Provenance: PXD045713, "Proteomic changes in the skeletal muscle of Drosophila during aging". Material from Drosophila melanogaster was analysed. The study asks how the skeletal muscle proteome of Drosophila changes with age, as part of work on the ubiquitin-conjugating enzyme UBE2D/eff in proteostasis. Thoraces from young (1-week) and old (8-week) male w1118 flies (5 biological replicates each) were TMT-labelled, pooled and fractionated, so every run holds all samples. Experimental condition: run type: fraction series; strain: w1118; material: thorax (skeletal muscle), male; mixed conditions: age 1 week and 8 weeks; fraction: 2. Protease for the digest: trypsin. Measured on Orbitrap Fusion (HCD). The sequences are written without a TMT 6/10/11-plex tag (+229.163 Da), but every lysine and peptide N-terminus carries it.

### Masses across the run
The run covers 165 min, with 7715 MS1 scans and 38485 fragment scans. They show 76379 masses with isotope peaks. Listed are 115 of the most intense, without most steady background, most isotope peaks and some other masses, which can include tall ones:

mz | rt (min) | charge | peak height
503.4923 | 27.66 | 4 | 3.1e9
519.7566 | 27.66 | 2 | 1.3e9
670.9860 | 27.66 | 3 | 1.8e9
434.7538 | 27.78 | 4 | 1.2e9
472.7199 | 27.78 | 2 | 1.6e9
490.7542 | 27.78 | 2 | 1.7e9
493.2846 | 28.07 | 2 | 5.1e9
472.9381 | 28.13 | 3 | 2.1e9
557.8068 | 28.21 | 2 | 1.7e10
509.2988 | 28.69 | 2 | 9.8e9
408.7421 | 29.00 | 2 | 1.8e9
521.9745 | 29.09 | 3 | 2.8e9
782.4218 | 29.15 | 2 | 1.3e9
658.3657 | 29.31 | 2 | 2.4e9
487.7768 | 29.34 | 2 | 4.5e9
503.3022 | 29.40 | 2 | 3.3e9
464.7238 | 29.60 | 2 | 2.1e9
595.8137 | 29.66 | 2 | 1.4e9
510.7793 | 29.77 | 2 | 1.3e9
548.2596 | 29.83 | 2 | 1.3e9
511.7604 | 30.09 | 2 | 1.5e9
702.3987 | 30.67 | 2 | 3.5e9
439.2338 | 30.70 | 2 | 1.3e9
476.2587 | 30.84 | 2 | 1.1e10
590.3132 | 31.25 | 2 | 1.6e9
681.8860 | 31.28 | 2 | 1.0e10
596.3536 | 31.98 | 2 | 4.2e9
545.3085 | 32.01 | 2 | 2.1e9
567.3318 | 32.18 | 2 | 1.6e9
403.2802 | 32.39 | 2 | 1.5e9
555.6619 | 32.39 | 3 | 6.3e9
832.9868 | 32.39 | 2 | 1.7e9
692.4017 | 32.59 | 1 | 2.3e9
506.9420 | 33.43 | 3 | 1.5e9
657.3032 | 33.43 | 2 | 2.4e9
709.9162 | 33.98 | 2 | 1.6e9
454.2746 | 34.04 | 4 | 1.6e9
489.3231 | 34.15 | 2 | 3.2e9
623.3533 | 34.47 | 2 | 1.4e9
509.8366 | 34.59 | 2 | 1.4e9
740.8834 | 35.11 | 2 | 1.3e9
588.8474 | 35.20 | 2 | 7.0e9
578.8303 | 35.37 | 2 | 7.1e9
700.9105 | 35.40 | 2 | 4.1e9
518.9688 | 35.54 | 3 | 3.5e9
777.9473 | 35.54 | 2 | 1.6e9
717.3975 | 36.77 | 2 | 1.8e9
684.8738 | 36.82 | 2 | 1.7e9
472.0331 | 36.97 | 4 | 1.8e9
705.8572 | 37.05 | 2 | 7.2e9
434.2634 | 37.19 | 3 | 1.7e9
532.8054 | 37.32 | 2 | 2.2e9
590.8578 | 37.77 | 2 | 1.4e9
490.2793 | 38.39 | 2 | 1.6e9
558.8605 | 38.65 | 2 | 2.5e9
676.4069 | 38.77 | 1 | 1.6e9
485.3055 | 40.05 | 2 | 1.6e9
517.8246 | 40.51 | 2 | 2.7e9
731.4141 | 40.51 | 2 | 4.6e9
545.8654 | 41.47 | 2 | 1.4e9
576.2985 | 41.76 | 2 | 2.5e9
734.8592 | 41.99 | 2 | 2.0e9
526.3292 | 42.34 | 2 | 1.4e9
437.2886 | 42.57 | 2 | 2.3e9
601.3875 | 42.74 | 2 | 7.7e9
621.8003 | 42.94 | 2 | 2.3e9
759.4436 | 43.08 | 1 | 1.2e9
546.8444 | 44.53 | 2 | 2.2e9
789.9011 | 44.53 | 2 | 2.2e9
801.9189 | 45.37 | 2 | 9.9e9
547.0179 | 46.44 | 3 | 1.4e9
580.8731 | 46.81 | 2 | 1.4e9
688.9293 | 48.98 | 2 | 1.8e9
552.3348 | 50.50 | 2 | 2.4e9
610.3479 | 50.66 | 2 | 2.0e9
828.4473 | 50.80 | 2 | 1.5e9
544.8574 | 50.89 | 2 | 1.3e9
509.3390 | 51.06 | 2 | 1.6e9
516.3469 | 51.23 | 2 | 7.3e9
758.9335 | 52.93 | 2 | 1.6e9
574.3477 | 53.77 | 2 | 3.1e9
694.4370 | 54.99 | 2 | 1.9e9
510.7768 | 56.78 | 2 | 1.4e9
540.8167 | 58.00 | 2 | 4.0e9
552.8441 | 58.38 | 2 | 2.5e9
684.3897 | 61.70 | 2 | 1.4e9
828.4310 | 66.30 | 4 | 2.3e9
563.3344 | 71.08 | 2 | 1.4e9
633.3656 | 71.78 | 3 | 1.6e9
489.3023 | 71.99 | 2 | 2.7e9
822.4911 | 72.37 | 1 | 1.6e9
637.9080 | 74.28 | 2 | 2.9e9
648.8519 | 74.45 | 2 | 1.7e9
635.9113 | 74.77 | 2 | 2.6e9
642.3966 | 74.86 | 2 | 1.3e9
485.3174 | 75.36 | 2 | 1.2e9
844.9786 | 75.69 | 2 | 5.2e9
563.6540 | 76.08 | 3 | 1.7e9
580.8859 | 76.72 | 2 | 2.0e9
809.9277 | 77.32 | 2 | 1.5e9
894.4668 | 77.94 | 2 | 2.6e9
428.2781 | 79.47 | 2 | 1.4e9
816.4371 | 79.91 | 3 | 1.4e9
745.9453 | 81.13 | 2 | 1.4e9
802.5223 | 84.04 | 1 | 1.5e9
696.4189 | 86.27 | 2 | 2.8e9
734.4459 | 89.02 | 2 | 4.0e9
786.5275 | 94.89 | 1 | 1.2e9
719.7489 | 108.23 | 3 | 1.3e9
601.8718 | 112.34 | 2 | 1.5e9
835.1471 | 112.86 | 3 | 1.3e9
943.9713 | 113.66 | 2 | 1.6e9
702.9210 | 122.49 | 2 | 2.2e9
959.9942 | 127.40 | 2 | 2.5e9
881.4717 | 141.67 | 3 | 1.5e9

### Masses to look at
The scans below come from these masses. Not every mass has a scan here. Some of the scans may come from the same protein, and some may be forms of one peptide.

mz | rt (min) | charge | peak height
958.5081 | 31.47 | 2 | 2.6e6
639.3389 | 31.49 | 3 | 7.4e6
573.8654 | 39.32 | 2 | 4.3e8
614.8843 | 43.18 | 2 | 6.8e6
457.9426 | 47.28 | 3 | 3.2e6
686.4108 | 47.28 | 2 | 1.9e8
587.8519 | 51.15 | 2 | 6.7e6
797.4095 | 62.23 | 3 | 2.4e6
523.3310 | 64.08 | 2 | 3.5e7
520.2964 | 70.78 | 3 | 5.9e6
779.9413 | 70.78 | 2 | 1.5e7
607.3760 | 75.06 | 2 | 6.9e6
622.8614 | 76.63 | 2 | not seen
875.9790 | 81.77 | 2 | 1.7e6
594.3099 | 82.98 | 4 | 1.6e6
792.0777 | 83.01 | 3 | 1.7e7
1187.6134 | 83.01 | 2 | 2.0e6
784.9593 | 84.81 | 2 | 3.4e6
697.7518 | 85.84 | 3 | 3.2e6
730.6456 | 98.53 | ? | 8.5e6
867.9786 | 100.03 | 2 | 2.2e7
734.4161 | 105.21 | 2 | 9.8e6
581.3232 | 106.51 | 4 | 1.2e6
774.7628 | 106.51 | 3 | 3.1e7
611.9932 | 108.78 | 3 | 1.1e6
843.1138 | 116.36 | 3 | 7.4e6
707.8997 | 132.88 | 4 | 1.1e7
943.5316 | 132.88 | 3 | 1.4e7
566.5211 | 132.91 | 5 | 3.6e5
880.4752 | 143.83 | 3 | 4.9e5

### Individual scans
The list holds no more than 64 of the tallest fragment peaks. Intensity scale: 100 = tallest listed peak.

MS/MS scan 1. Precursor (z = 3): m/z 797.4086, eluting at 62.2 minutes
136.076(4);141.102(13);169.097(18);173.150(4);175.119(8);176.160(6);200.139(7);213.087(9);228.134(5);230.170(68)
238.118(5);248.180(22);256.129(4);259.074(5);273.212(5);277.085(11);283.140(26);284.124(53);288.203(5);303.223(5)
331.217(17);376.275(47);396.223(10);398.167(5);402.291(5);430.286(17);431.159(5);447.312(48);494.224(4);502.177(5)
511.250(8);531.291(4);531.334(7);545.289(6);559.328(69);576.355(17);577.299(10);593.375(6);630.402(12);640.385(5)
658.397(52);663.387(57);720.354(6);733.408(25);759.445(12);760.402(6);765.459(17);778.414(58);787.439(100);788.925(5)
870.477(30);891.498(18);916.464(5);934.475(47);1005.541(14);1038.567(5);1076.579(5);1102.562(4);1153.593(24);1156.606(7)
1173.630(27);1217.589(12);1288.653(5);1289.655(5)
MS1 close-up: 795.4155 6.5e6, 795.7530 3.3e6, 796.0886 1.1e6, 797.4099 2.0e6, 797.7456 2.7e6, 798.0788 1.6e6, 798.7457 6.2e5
Matched peaks: b5 (787.439), b3 (559.328), intact tag (230.170), y5 (778.414), y4 (663.387), int PAD (284.124), b4 (658.397), y2 (447.312), b6 (934.475), y1 (376.275), b6-CH4SO (870.477), y9 (1173.630), int PAN (283.140), b9-CH4SO (1153.593), int PA (169.097), y6 (891.498), y3 (576.355), b2 (430.286), b1 (331.217), y7 (1005.541), int PA-CO (141.102), a5 (759.445), b9 (1217.589), a4 (630.402), int EM[Oxidation] (277.085), int PANL (396.223), int DP (213.087), int PANLD (511.250), a3 (531.334), y9-NH3 (1156.606), int NL-CO (200.139), y5-H2O (760.402), a2 (402.291), int DPAN (398.167), y10 isotope (1289.655), y8 (1076.579), int M[Oxidation]PAD (431.159), int NL (228.134), b4-H2O (640.385), b8-CH4SO (1038.567), int EM[Oxidation]-H2O (259.074), y10 (1288.653), a1 (303.223), b8 (1102.562)
Call: TVEVEM[Oxidation]PADPANLDSEAK, 99%
Source protein: Acetyl-CoA carboxylase, isoform A (Acc, A1Z784)

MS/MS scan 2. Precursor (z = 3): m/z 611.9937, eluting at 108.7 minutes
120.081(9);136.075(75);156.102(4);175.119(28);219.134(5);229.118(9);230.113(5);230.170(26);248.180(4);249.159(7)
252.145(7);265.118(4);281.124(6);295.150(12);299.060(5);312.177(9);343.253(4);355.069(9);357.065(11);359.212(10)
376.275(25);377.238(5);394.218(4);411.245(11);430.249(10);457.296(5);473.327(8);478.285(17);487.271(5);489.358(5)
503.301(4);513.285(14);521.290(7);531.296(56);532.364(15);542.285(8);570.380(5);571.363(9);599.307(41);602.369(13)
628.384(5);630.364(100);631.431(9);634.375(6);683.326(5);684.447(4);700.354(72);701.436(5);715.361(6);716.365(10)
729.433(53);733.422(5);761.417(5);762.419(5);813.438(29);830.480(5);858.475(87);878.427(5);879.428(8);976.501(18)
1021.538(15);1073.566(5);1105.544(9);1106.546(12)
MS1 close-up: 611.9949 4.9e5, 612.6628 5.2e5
Matched peaks: b4 (630.364), b6 (858.475), Y immonium (136.075), y6 (700.354), b3 (531.296), b5 (729.433), y5 (599.307), y7 (813.438), y1 (175.119), intact tag (230.170), y8 (976.501), b7 (1021.538), b3-H2O (513.285), a4 (602.369), y2-NH3 (295.150), y3 (411.245), b1 (359.212), b2 (430.249), int VE (229.118), y2 (312.177), y9 (1105.544), y4 (542.285), a6 (830.480), a5 (701.436), y6-NH3 (683.326), a3 (503.301), y3-NH3 (394.218)
Call: EATVVEYLTGMVHR, 99%
Source protein: LD12115p (Dmel\CG7289, Q9VQ60)

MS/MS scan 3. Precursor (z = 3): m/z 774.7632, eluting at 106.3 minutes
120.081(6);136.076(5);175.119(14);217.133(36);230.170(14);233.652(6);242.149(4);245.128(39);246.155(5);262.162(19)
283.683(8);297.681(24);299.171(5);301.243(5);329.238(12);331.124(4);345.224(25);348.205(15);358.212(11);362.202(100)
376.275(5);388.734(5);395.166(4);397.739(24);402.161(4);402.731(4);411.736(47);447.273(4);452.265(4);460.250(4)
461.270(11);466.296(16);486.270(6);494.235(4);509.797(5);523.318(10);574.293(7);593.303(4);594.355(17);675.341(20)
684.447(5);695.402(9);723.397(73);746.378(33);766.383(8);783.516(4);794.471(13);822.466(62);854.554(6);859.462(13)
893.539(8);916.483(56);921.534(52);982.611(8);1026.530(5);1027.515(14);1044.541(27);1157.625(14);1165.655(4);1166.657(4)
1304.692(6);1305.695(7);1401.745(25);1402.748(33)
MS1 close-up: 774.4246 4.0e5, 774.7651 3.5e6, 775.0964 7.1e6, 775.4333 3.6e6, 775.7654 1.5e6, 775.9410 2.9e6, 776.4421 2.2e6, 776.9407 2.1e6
Matched peaks: b5²⁺ (362.202), b5 (723.397), b6 (822.466), y9 (916.483), b7 (921.534), b6²⁺ (411.736), int PF (245.128), int PF-CO (217.133), y7 (746.378), y13 isotope (1402.748), y10 (1044.541), y3 (345.224), y13 (1401.745), b4²⁺ (297.681), y6 (675.341), b3²⁺ (262.162), b4 (594.355), b2 (466.296), intact tag (230.170), y1 (175.119), y10-NH3 (1027.515), y11 (1157.625), a6 (794.471), y8 (859.462), b1 (329.238), int PFL (358.212), b7²⁺ (461.270), b3 (523.318), a5 (695.402), a7 (893.539), y12 isotope (1305.695), y5 (574.293), b2²⁺ (233.652), int PFLQ (486.270), y12 (1304.692), F immonium (120.081), int LQG (299.171), y2 (246.155), y10-H2O (1026.530), a1 (301.243), b8²⁺ (509.797), y4 (460.250), int LQ (242.149), b6-H2O²⁺ (402.731), int ATND (402.161), int TND (331.124), int HGAE (395.166), b7-H2O²⁺ (452.265), b9 isotope (1166.657), b9 (1165.655)
Call: VHGAEVVPFLQGLATNDVAR, 99%
Source protein: GH14121p (Dmel\CG8043, Q9VHN4)

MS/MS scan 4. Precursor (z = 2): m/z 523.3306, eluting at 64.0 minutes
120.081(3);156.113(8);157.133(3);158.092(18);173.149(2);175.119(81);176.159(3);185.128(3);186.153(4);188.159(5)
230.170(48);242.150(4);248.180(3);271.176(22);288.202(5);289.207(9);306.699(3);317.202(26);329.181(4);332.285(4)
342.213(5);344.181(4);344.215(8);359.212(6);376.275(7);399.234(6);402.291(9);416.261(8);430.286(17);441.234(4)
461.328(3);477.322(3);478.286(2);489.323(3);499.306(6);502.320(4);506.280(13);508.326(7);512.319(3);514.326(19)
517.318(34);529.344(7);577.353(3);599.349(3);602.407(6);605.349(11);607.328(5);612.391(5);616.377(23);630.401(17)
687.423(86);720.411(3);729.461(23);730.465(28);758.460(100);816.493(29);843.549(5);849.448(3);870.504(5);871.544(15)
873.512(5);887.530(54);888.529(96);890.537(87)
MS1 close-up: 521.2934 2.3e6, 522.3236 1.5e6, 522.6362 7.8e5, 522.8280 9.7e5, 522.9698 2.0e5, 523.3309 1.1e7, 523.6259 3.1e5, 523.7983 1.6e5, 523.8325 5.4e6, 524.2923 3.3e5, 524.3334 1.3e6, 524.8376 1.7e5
Matched peaks: b6 (758.460), b5 (687.423), y1 (175.119), intact tag (230.170), b3 (517.318), a6 (730.465), b1 (317.202), y6 (616.377), y7 (729.461), y2-NH3 (271.176), parent-H2O²⁺ (514.326), y1-NH3 (158.092), b2 (430.286), b4 (630.401), b7 (871.544), a1 (289.207), a2 (402.291), y4 (416.261), y5 (529.344), y4-NH3 (399.234), b3-H2O (499.306), a4 (602.407), y2 (288.202), a7 (843.549), y3-NH3 (342.213), b4-H2O (612.391), int LGA (242.150), int SLGA (329.181), y5-NH3 (512.319), int AL (185.128), int AL-CO (157.133), a3 (489.323), y6-NH3 (599.349)
Call: SISLGALR, 99%
Source protein: Nuclear protein MDM1 (Dmel\CG17816, A8JQV3)

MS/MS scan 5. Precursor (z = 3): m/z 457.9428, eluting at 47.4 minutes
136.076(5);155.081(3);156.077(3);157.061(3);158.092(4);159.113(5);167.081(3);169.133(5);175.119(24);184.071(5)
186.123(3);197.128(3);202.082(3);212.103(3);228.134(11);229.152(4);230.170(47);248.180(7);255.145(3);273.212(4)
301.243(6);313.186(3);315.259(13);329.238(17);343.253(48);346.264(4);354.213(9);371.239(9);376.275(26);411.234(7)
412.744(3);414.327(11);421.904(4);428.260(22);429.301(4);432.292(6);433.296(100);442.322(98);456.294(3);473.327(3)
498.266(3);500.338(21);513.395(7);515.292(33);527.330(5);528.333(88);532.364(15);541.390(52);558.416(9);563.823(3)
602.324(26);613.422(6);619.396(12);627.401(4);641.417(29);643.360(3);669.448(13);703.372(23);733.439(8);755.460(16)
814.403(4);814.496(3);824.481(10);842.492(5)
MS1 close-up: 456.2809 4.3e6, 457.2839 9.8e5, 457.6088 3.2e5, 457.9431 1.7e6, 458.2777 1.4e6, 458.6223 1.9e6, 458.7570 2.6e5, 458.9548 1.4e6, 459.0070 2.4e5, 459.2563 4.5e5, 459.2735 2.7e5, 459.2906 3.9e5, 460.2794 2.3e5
Matched peaks: b2 (442.322), b3 (541.390), b1 (343.253), intact tag (230.170), y5 (515.292), y6 (602.324), y1 (175.119), y7 (703.372), y4 (428.260), a1 (315.259), b4 (669.448), a2 (414.327), int VQ (228.134), y3 (371.239), y3-NH3 (354.213), y4-NH3 (411.234), a3 (513.395), int PV-CO (169.133), y1-NH3 (158.092), y8-NH3 (814.403), int GP (155.081), int PV (197.128), y5-NH3 (498.266), y3²⁺ (186.123)
Call: LVVQTSSGPVR, 99%
Source protein: Acetylcholinesterase (Ace, P07140)

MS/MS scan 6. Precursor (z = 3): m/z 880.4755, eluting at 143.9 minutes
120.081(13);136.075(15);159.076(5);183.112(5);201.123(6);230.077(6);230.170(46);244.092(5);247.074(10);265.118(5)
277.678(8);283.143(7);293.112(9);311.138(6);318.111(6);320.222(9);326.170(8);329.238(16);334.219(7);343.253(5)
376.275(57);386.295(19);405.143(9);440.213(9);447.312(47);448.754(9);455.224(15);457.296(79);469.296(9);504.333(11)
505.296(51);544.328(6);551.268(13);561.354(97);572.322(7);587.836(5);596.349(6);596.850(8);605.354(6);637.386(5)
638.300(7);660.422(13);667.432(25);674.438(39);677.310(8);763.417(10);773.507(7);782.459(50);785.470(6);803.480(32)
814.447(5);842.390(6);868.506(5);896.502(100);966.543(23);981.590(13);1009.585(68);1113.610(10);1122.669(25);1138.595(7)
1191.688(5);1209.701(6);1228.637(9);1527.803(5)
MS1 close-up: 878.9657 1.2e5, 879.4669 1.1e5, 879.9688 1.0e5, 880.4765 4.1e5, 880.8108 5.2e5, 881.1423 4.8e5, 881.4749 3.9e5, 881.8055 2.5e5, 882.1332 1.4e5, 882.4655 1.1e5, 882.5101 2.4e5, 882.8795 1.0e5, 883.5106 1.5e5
Matched peaks: b6 (896.502), y3 (561.354), b2 (457.296), b7 (1009.585), y1 (376.275), b5 (782.459), y2 (447.312), intact tag (230.170), y4 (674.438), y5 (803.480), b8 (1122.669), b4 (667.432), y6 (966.543), b1 (329.238), Y immonium (136.075), a7 (981.590), F immonium (120.081), int MD (247.074), y7 (1113.610), int YE (293.112), y8 (1228.637), int SAMD (405.143), int PLDN (440.213), int PLD (326.170), int FY-CO (283.143), int DN (230.077), b9 (1209.701), y3-NH3 (544.328), int FY (311.138), int AMD (318.111), int IS (201.123), y5-H2O (785.470), a6 (868.506), int YE-CO (265.118), b9-H2O (1191.688), int SA (159.076), int IS-H2O (183.112)
Call: VQPLDNLISAMDFYELNAK, 99%
Source protein: Histidine protein methyltransferase 1 homolog (Dmel\CG17219, Q9VQK8)

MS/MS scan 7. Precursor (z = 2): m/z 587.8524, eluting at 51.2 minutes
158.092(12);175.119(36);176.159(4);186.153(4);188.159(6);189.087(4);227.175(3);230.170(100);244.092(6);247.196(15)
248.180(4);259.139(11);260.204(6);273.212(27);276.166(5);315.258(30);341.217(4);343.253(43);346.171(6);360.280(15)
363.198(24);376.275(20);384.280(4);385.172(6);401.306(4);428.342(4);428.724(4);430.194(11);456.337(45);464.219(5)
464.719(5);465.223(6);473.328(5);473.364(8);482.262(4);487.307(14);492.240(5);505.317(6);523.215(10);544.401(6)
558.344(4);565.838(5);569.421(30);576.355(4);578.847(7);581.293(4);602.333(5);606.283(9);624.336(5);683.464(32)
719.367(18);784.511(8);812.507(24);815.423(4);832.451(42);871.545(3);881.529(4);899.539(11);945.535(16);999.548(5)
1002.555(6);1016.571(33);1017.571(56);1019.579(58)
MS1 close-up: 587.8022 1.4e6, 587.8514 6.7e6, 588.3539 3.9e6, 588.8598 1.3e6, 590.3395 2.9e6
Matched peaks: intact tag (230.170), b2 (456.337), b1 (343.253), y7 (832.451), y1 (175.119), b4 (683.464), b3 (569.421), a1 (315.258), b5 (812.507), y3 (363.198), y6 (719.367), y1-NH3 (158.092), y2-NH3 (259.139), b6 (899.539), y5 (606.283), a5 (784.511), parent-H2O²⁺ (578.847), y3-NH3 (346.171), int NE (244.092), y2 (276.166), y4 (492.240), b6-H2O (881.529), a2 (428.342), int ST (189.087), y7-NH3 (815.423), int LLN (341.217), a6 (871.545), int LL (227.175)
Call: ILLNESTR, 99%
Source protein: SH3 domain-binding protein 5 homolog (pcs, Q9V785)

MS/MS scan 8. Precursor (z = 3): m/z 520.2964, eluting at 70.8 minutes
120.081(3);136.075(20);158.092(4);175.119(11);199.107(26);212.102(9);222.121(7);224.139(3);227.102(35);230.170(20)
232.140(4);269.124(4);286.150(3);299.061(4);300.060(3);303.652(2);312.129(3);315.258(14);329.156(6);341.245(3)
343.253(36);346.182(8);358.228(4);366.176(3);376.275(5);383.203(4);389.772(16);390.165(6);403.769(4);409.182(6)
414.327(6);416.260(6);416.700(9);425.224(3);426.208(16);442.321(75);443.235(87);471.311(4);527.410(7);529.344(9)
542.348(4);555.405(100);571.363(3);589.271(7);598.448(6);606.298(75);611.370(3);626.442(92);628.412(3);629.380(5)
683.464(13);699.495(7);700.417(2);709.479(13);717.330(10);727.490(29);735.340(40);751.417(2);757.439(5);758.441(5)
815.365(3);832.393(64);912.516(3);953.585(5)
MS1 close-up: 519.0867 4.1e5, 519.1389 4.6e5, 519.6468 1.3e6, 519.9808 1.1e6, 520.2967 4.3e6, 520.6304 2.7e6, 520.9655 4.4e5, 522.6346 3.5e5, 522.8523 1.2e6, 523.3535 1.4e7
Matched peaks: b3 (555.405), b4 (626.442), y4 (443.235), b2 (442.321), y5 (606.298), y7 (832.393), y6 (735.340), b1 (343.253), int PE (227.102), b5 (727.490), int TP (199.107), Y immonium (136.075), intact tag (230.170), y4-NH3 (426.208), a1 (315.258), b5-H2O (709.479), y1 (175.119), y6-H2O (717.330), y7²⁺ (416.700), int PN (212.102), y3 (346.182), y4²⁺ (222.121), y5-NH3 (589.271), a3 (527.410), a5 (699.495), a2 (414.327), y3-NH3 (329.156), a4 (598.448), int PEY (390.165), b7 (953.585), int PNG (269.124), y2 (232.140), y1-NH3 (158.092), y7-NH3 (815.365), y4-H2O (425.224), y5²⁺ (303.652)
Call: IVLATPEYPNGR, 99%
Source protein: Acetyl-CoA carboxylase, isoform A (Acc, A1Z784)

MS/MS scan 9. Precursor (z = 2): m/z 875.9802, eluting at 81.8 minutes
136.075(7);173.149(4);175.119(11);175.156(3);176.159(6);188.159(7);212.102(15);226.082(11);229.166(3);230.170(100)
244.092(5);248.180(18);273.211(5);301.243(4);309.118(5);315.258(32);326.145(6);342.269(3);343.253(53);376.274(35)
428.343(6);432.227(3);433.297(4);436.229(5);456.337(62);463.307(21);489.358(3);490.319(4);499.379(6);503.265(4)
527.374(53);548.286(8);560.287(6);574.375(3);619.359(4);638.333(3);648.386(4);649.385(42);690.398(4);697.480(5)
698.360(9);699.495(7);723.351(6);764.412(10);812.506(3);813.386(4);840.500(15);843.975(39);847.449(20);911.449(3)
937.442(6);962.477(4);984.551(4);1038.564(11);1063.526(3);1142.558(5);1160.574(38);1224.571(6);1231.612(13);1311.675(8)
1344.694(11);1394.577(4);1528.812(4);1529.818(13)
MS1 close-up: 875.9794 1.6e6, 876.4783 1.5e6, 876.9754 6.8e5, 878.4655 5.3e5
Matched peaks: intact tag (230.170), b2 (456.337), b3 (527.374), b1 (343.253), y3 (649.385), parent-CH4SO²⁺ (843.975), y8-CH4SO (1160.574), y1 (376.274), a1 (315.258), y2 (463.307), y5-CH4SO (847.449), b6 (840.500), y9-CH4SO (1231.612), b8-CH4SO (1038.564), y10-CH4SO (1344.694), y4 (764.412), b10-CH4SO (1311.675), a3 (499.379), a2 (428.343), y8 (1224.571), y6-CH4SO (962.477), y5 (911.449), a6 (812.506), y7-CH4SO (1063.526)
Call: ILAPTDM[Oxidation]DWSK, 90%
Source protein: GH14121p (Dmel\CG8043, Q9VHN4)

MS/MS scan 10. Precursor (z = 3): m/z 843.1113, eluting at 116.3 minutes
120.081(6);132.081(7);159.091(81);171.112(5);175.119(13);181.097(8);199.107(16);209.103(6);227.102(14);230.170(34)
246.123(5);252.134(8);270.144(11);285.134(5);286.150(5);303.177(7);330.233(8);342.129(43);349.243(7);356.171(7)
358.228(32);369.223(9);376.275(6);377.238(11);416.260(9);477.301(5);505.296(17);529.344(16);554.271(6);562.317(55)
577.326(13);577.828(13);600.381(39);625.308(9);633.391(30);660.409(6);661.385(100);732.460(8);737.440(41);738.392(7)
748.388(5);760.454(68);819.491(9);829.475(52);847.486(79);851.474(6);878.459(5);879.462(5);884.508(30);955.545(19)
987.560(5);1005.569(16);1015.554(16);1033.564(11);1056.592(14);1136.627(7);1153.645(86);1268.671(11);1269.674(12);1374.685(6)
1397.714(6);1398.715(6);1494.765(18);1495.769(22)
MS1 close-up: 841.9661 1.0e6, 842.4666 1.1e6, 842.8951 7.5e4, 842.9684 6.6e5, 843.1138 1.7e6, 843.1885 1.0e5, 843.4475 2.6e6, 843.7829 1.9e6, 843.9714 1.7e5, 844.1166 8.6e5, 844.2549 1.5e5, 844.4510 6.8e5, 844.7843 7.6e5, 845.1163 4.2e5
Matched peaks: b4 (661.385), y10 (1153.645), W immonium (159.091), b6 (847.486), b5 (760.454), b3 (562.317), b6-H2O (829.475), int PED (342.129), y6 (737.440), y5 (600.381), intact tag (230.170), b1 (358.228), a4 (633.391), y7 (884.508), y13 isotope (1495.769), y8 (955.545), y13 (1494.765), b2 (505.296), b7-H2O (1015.554), int PT (199.107), a7 (1005.569), y4 (529.344), int PE (227.102), y9 (1056.592), y10²⁺ (577.326), y10²⁺ isotope (577.828), y1 (175.119), y11 isotope (1269.674), b7 (1033.564), int PTA (270.144), y11 (1268.671), a6 (819.491), y6²⁺ (369.223), y3 (416.260), int PTAFHA (625.308), int PTA-H2O (252.134), int PT-H2O (181.097), a5 (732.460), a1 (330.233), int AFH (356.171), y2 (303.177), y10-NH3 (1136.627), y12 isotope (1398.715), int HA (209.103), b10 (1374.685), y12 (1397.714), int PTAFH (554.271), F immonium (120.081), int FH (285.134), y2-NH3 (286.150), int PT-CO (171.112), a2 (477.301)
Call: QFGVVSWPEDPTAFHALIQR, 99%
Source protein: Neurochondrin homolog (Neurochondrin, Q9VI25)

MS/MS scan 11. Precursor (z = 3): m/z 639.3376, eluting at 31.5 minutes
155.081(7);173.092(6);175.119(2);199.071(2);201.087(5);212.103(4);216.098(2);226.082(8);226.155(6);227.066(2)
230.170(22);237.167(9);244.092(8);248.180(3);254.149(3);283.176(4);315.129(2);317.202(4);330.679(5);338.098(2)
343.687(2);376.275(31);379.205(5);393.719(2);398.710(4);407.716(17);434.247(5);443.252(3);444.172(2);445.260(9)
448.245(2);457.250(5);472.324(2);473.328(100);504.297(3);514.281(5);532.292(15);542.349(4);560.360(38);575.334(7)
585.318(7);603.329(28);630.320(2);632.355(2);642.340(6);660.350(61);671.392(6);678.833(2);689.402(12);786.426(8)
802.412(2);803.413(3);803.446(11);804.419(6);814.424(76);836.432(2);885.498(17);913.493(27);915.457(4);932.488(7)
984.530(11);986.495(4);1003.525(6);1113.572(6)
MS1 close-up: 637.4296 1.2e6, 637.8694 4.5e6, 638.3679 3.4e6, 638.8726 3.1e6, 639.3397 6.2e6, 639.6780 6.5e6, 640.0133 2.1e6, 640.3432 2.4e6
Matched peaks: y2 (473.328), b7 (814.424), b5 (660.350), y3 (560.360), y1 (376.275), b4 (603.329), b8 (913.493), intact tag (230.170), a8 (885.498), b3 (532.292), y4 (689.402), b9 (984.530), y5 (803.446), y2²⁺ (237.167), b2 (445.260), int EN (244.092), int EN-H2O (226.082), a7 (786.426), a4 (575.334), y6 (932.488), b4-H2O (585.318), int GP (155.081), b10 (1113.572), y4-H2O (671.392), y7 (1003.525), int AE-CO (173.092), b5-H2O (642.340), int AE (201.087), b3-H2O (514.281), y7-NH3 (986.495), y6-NH3 (915.457), b1 (317.202), int GPG (212.103), y3-H2O (542.349), int PGV (254.149), a3 (504.297), int AEN (315.129), int QS (216.098), a5 (632.355), int AENE (444.172)
Call: SQSAGPGVAENESPK, 90%
Source protein: Nuclear protein MDM1 (Dmel\CG17816, A8JQV3)

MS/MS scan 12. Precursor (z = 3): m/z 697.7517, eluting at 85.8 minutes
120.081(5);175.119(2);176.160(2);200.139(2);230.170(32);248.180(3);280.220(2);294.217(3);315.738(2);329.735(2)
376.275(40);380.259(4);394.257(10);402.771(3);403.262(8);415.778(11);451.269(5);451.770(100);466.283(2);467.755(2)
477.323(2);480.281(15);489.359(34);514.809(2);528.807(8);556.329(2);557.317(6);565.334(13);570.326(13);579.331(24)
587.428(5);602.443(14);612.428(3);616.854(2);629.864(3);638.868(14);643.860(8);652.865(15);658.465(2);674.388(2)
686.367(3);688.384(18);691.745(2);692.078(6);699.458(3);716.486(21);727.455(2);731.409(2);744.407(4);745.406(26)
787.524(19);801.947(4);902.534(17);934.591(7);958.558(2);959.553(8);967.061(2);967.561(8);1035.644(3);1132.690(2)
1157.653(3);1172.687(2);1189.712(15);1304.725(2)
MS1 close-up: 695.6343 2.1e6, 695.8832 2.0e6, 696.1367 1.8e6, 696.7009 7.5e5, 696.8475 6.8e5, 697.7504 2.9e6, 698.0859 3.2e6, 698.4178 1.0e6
Matched peaks: b4²⁺ (451.770), y1 (376.275), y2 (489.359), intact tag (230.170), b10²⁺ (745.406), b7²⁺ (579.331), y4 (716.486), y5 (787.524), b9²⁺ (688.384), b4 (902.534), b8²⁺ (652.865), y9 (1189.712), b5²⁺ (480.281), y3 (602.443), b7-H2O²⁺ (570.326), b3²⁺ (394.257), b6²⁺ (528.807), b5 (959.553), b8-H2O²⁺ (643.860), y6 (934.591), parent-NH3³⁺ (692.078), b1 (587.428), F immonium (120.081), b11²⁺ (801.947), y7 (1035.644), b1²⁺ (294.217), b7 (1157.653), y4-NH3 (699.458), y9-NH3 (1172.687), y8 (1132.690), b2 (658.465), b2²⁺ (329.735), parent-H2O³⁺ (691.745), b8 (1304.725)
Call: KAEDGPTFANLLK, 99%
Source protein: Neurochondrin homolog (Neurochondrin, Q9VI25)

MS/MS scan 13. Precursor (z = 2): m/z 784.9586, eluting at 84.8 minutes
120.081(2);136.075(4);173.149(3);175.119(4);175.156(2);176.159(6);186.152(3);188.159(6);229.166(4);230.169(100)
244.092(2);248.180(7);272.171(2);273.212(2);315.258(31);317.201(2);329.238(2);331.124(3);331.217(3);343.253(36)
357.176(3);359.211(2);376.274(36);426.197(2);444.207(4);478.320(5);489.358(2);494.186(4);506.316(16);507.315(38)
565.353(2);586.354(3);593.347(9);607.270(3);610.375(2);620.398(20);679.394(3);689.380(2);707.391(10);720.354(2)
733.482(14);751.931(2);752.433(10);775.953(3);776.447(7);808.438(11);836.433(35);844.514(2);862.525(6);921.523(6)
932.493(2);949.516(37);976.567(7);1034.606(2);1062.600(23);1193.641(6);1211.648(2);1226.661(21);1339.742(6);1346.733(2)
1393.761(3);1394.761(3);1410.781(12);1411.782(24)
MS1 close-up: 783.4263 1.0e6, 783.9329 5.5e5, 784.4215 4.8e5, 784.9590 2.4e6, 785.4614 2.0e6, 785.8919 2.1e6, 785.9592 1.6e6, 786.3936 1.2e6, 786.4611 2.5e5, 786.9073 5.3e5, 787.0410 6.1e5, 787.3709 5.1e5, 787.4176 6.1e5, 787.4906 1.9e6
Matched peaks: intact tag (230.169), y2 (507.315), b6 (949.516), y1 (376.274), b1 (343.253), b5 (836.433), a1 (315.258), b7 (1062.600), y8 (1226.661), y3 (620.398), b2 (506.316), y4 (733.482), a5 (808.438), b4 (707.391), b3 (593.347), y6 (976.567), parent-NH3²⁺ (776.447), b8 (1193.641), a6 (921.523), y5 (862.525), a2 (478.320), Y immonium (136.075), int YSNE (494.186), int SNEL (444.207), int SNE (331.124), parent-H2O²⁺ (775.953), int NEL (357.176), a4 (679.394), int NE (244.092), a7 (1034.606), a3 (565.353), y5-H2O (844.514), b6-NH3 (932.493), b4-H2O (689.380)
Call: IYSNELIMK, 99%
Source protein: AT12926p (Trax-RB, D0IQD7)

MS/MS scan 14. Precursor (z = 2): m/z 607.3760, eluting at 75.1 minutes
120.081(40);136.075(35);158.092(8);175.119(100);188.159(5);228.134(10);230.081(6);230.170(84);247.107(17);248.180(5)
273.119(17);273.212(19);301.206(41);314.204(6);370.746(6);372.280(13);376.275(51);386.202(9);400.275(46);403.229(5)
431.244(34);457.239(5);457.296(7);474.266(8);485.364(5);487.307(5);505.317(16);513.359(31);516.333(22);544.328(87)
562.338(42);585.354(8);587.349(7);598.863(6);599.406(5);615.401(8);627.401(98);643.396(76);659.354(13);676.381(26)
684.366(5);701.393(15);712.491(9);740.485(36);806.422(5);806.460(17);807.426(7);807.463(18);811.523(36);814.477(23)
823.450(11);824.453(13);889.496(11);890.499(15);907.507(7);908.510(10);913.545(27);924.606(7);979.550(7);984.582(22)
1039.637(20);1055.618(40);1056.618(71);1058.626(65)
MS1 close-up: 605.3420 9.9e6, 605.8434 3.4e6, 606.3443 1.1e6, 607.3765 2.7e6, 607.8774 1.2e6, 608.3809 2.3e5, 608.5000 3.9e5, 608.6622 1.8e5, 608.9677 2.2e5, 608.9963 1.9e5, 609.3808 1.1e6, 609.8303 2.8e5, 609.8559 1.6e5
Matched peaks: y1 (175.119), b4 (627.401), intact tag (230.170), b2 (400.275), b1 (301.206), b5 (740.485), b6 (811.523), b3 (513.359), y8 (913.545), y7 (814.477), b8 (1039.637), a1 (273.212), y2-NH3 (273.119), y6 (701.393), a2 (372.280), y3-NH3 (386.202), a5 (712.491), y1-NH3 (158.092), y4 (474.266), y5 (587.349), b7 (924.606), parent-NH3²⁺ (598.863), a4 (599.406), y6-NH3 (684.366), y3 (403.229), y4-NH3 (457.239), a3 (485.364)
Call: AVINIALDR, 99%
Source protein: LD12115p (Dmel\CG7289, Q9VQ60)

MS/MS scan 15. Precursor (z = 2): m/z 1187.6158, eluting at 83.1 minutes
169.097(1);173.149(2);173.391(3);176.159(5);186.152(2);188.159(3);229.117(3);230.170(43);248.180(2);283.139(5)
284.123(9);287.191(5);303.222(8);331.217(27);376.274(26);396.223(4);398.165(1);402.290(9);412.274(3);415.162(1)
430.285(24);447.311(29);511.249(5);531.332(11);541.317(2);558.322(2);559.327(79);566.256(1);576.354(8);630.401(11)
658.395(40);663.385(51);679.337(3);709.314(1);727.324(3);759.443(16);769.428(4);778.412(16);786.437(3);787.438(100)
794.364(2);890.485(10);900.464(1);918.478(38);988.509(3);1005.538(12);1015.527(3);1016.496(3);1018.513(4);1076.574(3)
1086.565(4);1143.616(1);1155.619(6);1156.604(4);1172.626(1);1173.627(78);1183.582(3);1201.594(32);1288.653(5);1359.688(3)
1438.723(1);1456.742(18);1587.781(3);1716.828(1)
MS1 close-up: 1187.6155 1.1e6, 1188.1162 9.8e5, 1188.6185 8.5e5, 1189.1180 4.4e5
Relative to scan 1, this peptide measures about 15.99 Da lighter. Shared peaks include that scan's y2, y3, y4, y5, y7, y8, y9 and y10. Shifted by that mass: that scan's b6 to 918.478, b8 to 1086.565, b9 to 1201.594.
Matched peaks: b5 (787.438), b3 (559.327), y9 (1173.627), y4 (663.385), intact tag (230.170), b4 (658.395), b6 (918.478), b9 (1201.594), y2 (447.311), b1 (331.217), y1 (376.274), b2 (430.285), y12 (1456.742), a5 (759.443), y5 (778.412), y7 (1005.538), a3 (531.332), a4 (630.401), a6 (890.485), int PAD (284.123), a2 (402.290), y3 (576.354), a1 (303.222), y9-H2O (1155.619), y10 (1288.653), int PANLD (511.249), int PAN (283.139), b5-H2O (769.428), int PANL (396.223), y9-NH3 (1156.604), b8 (1086.565), y8 (1076.574), b9-H2O (1183.582), y13 (1587.781), y11 (1359.688), b2-H2O (412.274), b7 (1015.527), y7-NH3 (988.509), int VE (229.117), b3-H2O (541.317), int DPAN (398.165), int PADPAN (566.256), int PA (169.097), y14 (1716.828), int MPAD (415.162), b6-H2O (900.464), y12-H2O (1438.723)
Call: TVEVEMPADPANLDSEAK, 99%
Source protein: Acetyl-CoA carboxylase, isoform A (Acc, A1Z784)

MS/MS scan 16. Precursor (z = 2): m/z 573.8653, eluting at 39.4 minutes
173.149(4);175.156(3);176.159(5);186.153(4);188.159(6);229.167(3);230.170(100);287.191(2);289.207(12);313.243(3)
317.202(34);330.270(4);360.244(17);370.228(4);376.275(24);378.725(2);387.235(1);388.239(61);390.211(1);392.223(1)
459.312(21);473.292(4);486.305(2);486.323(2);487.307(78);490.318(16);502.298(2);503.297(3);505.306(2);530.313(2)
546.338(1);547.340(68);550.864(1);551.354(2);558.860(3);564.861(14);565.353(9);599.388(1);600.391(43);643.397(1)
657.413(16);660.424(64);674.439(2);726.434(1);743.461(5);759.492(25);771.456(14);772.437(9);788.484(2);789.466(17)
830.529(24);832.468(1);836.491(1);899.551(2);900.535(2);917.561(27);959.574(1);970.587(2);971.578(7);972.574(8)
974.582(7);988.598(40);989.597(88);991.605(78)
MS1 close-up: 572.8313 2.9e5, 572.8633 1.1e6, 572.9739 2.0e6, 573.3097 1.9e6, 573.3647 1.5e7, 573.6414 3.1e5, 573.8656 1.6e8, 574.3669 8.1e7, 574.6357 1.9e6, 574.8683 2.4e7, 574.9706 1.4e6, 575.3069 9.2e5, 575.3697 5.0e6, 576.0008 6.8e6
Matched peaks: intact tag (230.170), b3 (487.307), y3 (547.340), y4 (660.424), b2 (388.239), b4 (600.391), b1 (317.202), y5 (759.492), y6 (830.529), y1 (376.275), a3 (459.312), a2 (360.244), y2 (490.318), b5 (657.413), b6 (771.456), parent-H2O²⁺ (564.861), a1 (289.207), parent-NH3²⁺ (565.353), a6 (743.461), b2-H2O (370.228), y2-NH3 (473.292), y3-NH3 (530.313), y4-NH3 (643.397)
Call: SAVLGNK, 99%
Source protein: LP15256p (tmod, C7LAH8)

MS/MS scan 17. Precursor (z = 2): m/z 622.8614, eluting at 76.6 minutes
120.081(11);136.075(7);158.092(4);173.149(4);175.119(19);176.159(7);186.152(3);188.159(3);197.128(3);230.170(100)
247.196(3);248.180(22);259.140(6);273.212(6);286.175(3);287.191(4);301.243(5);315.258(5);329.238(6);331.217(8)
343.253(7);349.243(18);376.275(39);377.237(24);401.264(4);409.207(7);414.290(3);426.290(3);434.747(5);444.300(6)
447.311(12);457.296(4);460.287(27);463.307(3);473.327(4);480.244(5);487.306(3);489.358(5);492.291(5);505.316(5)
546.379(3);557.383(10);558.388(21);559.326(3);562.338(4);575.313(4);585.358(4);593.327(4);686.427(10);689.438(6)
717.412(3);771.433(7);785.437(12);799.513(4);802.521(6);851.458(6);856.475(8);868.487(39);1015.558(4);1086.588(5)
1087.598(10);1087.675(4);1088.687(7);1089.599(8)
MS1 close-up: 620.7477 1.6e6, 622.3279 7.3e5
Matched peaks: intact tag (230.170), y8 (868.487), y4 (460.287), b1 (377.237), y1 (175.119), a1 (349.243), b5 (785.437), F immonium (120.081), b6 (856.475), int PPVD (409.207), y7 (771.433), y8-NH3 (851.458), y2-NH3 (259.140), int PPVDA (480.244), y8²⁺ (434.747), y1-NH3 (158.092), int PPVDAI (593.327), y5 (575.313), int AIT (286.175)
Call: FPPVDAITR, 99%
Source protein: Dynactin subunit 1 (DCTN1-p150, P13496)

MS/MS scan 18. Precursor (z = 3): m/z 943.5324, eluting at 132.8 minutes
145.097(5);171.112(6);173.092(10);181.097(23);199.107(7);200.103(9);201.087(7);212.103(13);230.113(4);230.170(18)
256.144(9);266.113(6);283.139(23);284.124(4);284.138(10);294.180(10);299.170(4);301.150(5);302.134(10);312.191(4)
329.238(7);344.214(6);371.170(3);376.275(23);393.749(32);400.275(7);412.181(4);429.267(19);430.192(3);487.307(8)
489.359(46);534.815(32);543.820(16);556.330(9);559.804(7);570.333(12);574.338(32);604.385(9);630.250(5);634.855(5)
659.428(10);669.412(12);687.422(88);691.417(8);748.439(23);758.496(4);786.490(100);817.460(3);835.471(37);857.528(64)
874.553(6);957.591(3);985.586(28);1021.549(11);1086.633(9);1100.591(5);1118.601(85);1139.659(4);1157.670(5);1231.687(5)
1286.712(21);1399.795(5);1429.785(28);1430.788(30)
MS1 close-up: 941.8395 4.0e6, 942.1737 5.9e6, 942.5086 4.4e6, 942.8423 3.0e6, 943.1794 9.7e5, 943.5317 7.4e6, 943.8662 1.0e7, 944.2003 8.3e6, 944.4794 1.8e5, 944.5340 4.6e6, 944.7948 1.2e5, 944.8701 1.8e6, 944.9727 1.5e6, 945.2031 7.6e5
Matched peaks: b6 (786.490), b5 (687.422), y8 (1118.601), b7 (857.528), y2 (489.359), y6 (835.471), b4 (574.338), y11 isotope (1430.788), y11 (1429.785), b8 (985.586), y1 (376.275), y5 (748.439), int PT-H2O (181.097), int AQT-H2O (283.139), b11 (1286.712), intact tag (230.170), int QT-H2O (212.103), b5-H2O (669.412), y7 (1021.549), a5 (659.428), int TAE (302.134), y3-NH3²⁺ (294.180), int PW (284.138), int TA (173.092), y3 (604.385), int AQ (200.103), b9 (1086.633), int PW-CO (256.144), b4-H2O (556.330), y4 (691.417), b3 (487.307), b1 (329.238), y8²⁺ (559.804), int PT (199.107), int AE (201.087), b2 (400.275), int VA (171.112), y8-H2O (1100.591), b12 (1399.795), int AQT (301.150), b10 (1157.670), int PWSGSD (630.250), y9 (1231.687), int TA-CO (145.097), b10-H2O (1139.659), int QT (230.113), int IPT (312.191), int TAE-H2O (284.124), a6 (758.496), int VAQ (299.170), int PWS (371.170), y6-H2O (817.460), a8 (957.591), int QTAE (430.192)
Call: VASSIVAQTAEIPTLPWSGSDLK, 99%
Source protein: Acetyl-CoA carboxylase, isoform A (Acc, A1Z784)

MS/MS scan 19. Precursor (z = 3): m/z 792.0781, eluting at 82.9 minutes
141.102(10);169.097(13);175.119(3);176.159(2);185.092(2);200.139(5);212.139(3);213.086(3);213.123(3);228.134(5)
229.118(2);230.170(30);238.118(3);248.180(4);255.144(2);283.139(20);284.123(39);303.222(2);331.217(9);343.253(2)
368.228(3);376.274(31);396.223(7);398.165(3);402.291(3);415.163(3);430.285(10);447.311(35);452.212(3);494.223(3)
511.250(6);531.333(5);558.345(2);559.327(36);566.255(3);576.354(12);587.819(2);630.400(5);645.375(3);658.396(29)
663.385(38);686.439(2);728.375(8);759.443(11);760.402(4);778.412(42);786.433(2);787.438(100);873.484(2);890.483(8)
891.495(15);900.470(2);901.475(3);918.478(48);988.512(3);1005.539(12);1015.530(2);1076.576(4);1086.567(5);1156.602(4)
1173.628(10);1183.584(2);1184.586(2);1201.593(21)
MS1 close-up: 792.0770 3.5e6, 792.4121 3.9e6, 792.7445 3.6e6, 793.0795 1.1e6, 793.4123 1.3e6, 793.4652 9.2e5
The same neutral mass as scan 15, in a different charge state and at about the same time. Recurring here: scan 15's y1, y2, y3, y4, y5, y7, y8 and y9.
Matched peaks: b5 (787.438), b6 (918.478), y5 (778.412), int PAD (284.123), y4 (663.385), b3 (559.327), y2 (447.311), y1 (376.274), intact tag (230.170), b4 (658.396), b9 (1201.593), int PAN (283.139), y6 (891.495), int PA (169.097), y3 (576.354), y7 (1005.539), a5 (759.443), b2 (430.285), y9 (1173.628), int PA-CO (141.102), b1 (331.217), a6 (890.483), int PANL (396.223), int PANLD (511.250), b8 (1086.567), a4 (630.400), int NL-CO (200.139), a3 (531.333), int NL (228.134), y5-H2O (760.402), y9-NH3 (1156.602), y8 (1076.576), y4-H2O (645.375), int DPAN (398.165), y7-NH3 (988.512), int MPAD (415.163), int DP (213.086), int PADPAN (566.255), int PADPA (452.212), a2 (402.291), int DP-CO (185.092), int VE (229.118), b6-H2O (900.470), y3-H2O (558.345), b9-H2O isotope (1184.586), a1 (303.222), b7 (1015.530), y6-H2O (873.484), b9-H2O (1183.584)
Call: TVEVEMPADPANLDSEAK, 99%
Source protein: Acetyl-CoA carboxylase, isoform A (Acc, A1Z784)

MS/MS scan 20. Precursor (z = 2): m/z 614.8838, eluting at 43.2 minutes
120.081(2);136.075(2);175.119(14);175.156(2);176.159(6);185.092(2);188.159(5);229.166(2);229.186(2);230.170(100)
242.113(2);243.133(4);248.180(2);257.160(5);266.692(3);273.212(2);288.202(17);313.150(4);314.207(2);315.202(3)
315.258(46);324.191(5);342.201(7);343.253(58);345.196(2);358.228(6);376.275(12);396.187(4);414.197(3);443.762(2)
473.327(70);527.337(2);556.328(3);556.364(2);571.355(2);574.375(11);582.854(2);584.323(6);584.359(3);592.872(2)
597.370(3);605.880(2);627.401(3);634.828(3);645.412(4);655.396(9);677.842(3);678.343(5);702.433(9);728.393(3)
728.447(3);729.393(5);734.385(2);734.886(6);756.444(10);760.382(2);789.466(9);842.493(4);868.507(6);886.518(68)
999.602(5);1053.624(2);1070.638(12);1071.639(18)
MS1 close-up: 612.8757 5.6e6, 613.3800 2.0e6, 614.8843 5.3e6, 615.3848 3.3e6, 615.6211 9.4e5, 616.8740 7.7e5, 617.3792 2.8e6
Matched peaks: intact tag (230.170), y2 (473.327), y6 (886.518), b1 (343.253), a1 (315.258), y1 (376.275), y3 (574.375), b5 (756.444), y5 (789.466), b4 (655.396), y6-H2O (868.507), int PQS (313.150), int PQST (414.197), a4 (627.401), a5 (728.447), y6²⁺ (443.762), y3-H2O (556.364), parent-H2O²⁺ (605.880)
Call: LPQSTPK, 60%; alternatively LPSQTPK, 35%
Source protein: Ribosomal RNA processing protein 1 homolog (Nnp-1, Q9VJZ7), if the peptide is right

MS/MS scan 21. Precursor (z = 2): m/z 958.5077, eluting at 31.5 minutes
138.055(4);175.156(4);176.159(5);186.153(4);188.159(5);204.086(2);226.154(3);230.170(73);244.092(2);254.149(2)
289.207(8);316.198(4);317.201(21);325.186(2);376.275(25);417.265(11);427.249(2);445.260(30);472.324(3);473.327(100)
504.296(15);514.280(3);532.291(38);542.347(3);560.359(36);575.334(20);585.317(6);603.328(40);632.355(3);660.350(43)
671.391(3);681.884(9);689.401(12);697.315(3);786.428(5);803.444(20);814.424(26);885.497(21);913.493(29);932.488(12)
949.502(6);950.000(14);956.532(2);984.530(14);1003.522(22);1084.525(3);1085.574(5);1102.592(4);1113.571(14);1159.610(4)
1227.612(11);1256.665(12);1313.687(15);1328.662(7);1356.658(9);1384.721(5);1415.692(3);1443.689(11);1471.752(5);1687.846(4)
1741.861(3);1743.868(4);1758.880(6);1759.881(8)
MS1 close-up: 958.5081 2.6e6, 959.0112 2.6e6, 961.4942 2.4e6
The same neutral mass as scan 11, in a different charge state and at about the same time. Recurring here: scan 11's b10, y1, y2, y3, y4, y5, y6 and y7.
Matched peaks: y2 (473.327), intact tag (230.170), b5 (660.350), b4 (603.328), b3 (532.291), y3 (560.359), b2 (445.260), b8 (913.493), b7 (814.424), y1 (376.275), y7 (1003.522), a8 (885.497), b1 (317.201), y5 (803.444), a4 (575.334), y11 (1313.687), a3 (504.296), b9 (984.530), parent-NH3²⁺ (950.000), b10 (1113.571), y6 (932.488), y4 (689.401), y10 (1256.665), a2 (417.265), b13 (1443.689), b11 (1227.612), b12 (1356.658), a1 (289.207), a12 (1328.662), parent-H2O²⁺ (949.502), b4-H2O (585.317), a7 (786.428), y12 (1384.721), y13 (1471.752), y8-NH3 (1085.574), y9 (1159.610), y8 (1102.592), b3-H2O (514.280), y4-H2O (671.391), a5 (632.355), a13 (1415.692), y3-H2O (542.347), a9 (956.532), int EN (244.092), int PGV (254.149), int PGVA (325.186), b2-H2O (427.249)
Call: SQSAGPGVAENESPK, 99%
Source protein: Nuclear protein MDM1 (Dmel\CG17816, A8JQV3)

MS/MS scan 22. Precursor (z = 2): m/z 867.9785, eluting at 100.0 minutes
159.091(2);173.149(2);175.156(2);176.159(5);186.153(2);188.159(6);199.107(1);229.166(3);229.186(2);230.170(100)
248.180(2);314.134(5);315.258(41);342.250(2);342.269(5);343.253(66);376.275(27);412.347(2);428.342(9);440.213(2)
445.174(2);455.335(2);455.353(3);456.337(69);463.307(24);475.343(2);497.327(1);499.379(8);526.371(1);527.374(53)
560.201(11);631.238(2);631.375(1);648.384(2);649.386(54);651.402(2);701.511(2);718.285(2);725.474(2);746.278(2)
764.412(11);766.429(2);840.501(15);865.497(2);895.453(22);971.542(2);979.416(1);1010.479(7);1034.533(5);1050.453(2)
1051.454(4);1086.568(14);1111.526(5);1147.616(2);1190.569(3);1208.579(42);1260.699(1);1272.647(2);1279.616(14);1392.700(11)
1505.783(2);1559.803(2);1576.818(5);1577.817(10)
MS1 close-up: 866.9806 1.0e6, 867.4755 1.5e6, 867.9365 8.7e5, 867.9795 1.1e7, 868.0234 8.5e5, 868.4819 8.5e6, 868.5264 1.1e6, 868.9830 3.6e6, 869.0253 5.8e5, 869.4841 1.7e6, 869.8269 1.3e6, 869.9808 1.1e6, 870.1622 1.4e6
Compared with scan 9, this peptide measures about 16.00 Da lighter. Recurring here: scan 9's b1, b2, b3, b6, y1, y2, y3 and y4. Moved by the same mass: scan 9's y5 to 895.453, y8 to 1208.579.
Matched peaks: intact tag (230.170), b2 (456.337), b1 (343.253), y3 (649.386), b3 (527.374), y8 (1208.579), a1 (315.258), y1 (376.275), y2 (463.307), y5 (895.453), b6 (840.501), y9 (1279.616), b8 (1086.568), y10 (1392.700), y4 (764.412), int PTDMD (560.201), a2 (428.342), a3 (499.379), y6 (1010.479), int PTD (314.134), y7 (1111.526), y8-H2O (1190.569), W immonium (159.091), b7 (971.542), b5 (725.474), b9 (1272.647), int PTDM (445.174), int PTDMDW (746.278), y3-H2O (631.375), int PT (199.107)
Call: ILAPTDMDWSK, 99%
Source protein: GH14121p (Dmel\CG8043, Q9VHN4)

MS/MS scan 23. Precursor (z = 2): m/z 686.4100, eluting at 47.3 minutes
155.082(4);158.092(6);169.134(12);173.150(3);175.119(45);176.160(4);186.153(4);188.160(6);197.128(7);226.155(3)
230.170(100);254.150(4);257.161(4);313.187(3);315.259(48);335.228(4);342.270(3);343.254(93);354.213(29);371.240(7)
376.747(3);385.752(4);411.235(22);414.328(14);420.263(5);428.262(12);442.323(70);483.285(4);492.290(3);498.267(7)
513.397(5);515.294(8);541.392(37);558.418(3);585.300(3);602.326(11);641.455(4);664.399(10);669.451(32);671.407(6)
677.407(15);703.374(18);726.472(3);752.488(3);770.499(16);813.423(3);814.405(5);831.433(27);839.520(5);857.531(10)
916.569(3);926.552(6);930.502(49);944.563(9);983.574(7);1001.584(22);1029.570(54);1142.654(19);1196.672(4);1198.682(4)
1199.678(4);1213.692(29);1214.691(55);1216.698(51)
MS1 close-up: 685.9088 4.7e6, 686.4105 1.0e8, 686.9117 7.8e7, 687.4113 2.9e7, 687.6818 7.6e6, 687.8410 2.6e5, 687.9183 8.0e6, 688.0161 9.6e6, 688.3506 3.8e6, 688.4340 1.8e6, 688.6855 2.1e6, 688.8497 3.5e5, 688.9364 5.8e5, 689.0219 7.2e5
The same neutral mass as scan 5, at another charge and at about the same time. The peaks in common include scan 5's b3, b4, y1, y3, y4, y5, y6 and y7.
Matched peaks: intact tag (230.170), b1 (343.254), b2 (442.323), y10 (1029.570), y9 (930.502), a1 (315.259), y1 (175.119), b3 (541.392), b4 (669.451), y3-NH3 (354.213), y8 (831.433), b8 (1001.584), y4-NH3 (411.235), y7 (703.374), b5 (770.499), parent-H2O²⁺ (677.407), a2 (414.328), int PV-CO (169.134), y4 (428.262), y6 (602.326), b6 (857.531), b7 (944.563), y5 (515.294), b8-H2O (983.574), y5-NH3 (498.267), int PV (197.128), y3 (371.240), b7-H2O (926.552), y1-NH3 (158.092), y8-NH3 (814.405), b6-H2O (839.520), a3 (513.397), a4 (641.455), int GP (155.082), y2-NH3 (257.161), int GPV (254.150), y6-NH3 (585.300), b5-H2O (752.488), y8-H2O (813.423), a7 (916.569)
Call: LVVQTSSGPVR, 99%
Source protein: Acetylcholinesterase (Ace, P07140)

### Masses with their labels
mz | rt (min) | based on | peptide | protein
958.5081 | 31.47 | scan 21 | SQSAGPGVAENESPK | Nuclear protein MDM1 (A8JQV3)
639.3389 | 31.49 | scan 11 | SQSAGPGVAENESPK | Nuclear protein MDM1 (A8JQV3)
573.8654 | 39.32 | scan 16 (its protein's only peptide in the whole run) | SAVLGNK | tmod (rests on one peptide)
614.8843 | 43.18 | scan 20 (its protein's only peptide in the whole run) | LPQSTPK (uncertain) | Nnp-1, if the peptide is right (rests on one peptide)
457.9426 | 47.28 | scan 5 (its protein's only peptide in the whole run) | LVVQTSSGPVR | Ace (rests on one peptide)
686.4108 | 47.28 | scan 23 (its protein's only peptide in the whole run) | LVVQTSSGPVR | Ace (rests on one peptide)
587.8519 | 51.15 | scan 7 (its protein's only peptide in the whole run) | ILLNESTR | pcs (rests on one peptide)
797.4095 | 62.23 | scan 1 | TVEVEM[Oxidation]PADPANLDSEAK | Acc
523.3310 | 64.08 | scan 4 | SISLGALR | Nuclear protein MDM1 (A8JQV3)
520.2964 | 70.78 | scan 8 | IVLATPEYPNGR | Acc
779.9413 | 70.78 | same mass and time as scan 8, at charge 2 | IVLATPEYPNGR | Acc
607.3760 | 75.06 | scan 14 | AVINIALDR | LD12115p (Q9VQ60)
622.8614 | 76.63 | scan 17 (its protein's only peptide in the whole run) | FPPVDAITR | DCTN1-p150 (rests on one peptide)
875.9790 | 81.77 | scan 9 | ILAPTDM[Oxidation]DWSK | GH14121p (Q9VHN4)
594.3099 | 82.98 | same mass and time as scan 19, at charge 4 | TVEVEMPADPANLDSEAK | Acc
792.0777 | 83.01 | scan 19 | TVEVEMPADPANLDSEAK | Acc
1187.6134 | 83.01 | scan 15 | TVEVEMPADPANLDSEAK | Acc
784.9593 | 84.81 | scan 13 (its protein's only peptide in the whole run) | IYSNELIMK | Trax-RB (rests on one peptide)
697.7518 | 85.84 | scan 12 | KAEDGPTFANLLK | Neurochondrin
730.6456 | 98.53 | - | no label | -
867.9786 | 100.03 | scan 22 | ILAPTDMDWSK | GH14121p (Q9VHN4)
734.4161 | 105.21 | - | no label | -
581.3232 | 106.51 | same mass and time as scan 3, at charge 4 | VHGAEVVPFLQGLATNDVAR | GH14121p (Q9VHN4)
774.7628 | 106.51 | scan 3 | VHGAEVVPFLQGLATNDVAR | GH14121p (Q9VHN4)
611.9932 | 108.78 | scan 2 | EATVVEYLTGMVHR | LD12115p (Q9VQ60)
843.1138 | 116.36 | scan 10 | QFGVVSWPEDPTAFHALIQR | Neurochondrin
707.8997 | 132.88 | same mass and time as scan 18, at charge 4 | VASSIVAQTAEIPTLPWSGSDLK | Acc
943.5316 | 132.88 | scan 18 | VASSIVAQTAEIPTLPWSGSDLK | Acc
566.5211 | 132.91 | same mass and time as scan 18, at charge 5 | VASSIVAQTAEIPTLPWSGSDLK | Acc
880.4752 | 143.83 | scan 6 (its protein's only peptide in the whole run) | VQPLDNLISAMDFYELNAK | Histidine protein methyltransferase 1 homolog (Q9VQK8) (rests on one peptide)

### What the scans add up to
- Scans 1, 8, 15, 18 and 19: 3 peptides of Acetyl-CoA carboxylase, isoform A (Acc, A1Z784). These scans cover residues 386-408, 1795-1806 and 2123-2140 of its 2482 residues.
- Scans 2 and 14: 2 peptides of LD12115p (Dmel\CG7289, Q9VQ60). These scans cover residues 151-164 and 506-514 of its 637 residues.
- Scans 3, 9 and 22: 2 peptides of GH14121p (Dmel\CG8043, Q9VHN4). These scans cover residues 51-70 and 177-187 of its 348 residues.
- Scans 4, 11 and 21: 2 peptides of Nuclear protein MDM1 (Dmel\CG17816, A8JQV3). These scans cover residues 187-194 and 522-536 of its 882 residues.
- Scans 10 and 12: 2 peptides of Neurochondrin homolog (Neurochondrin, Q9VI25). These scans cover residues 177-196 and 532-544 of its 723 residues.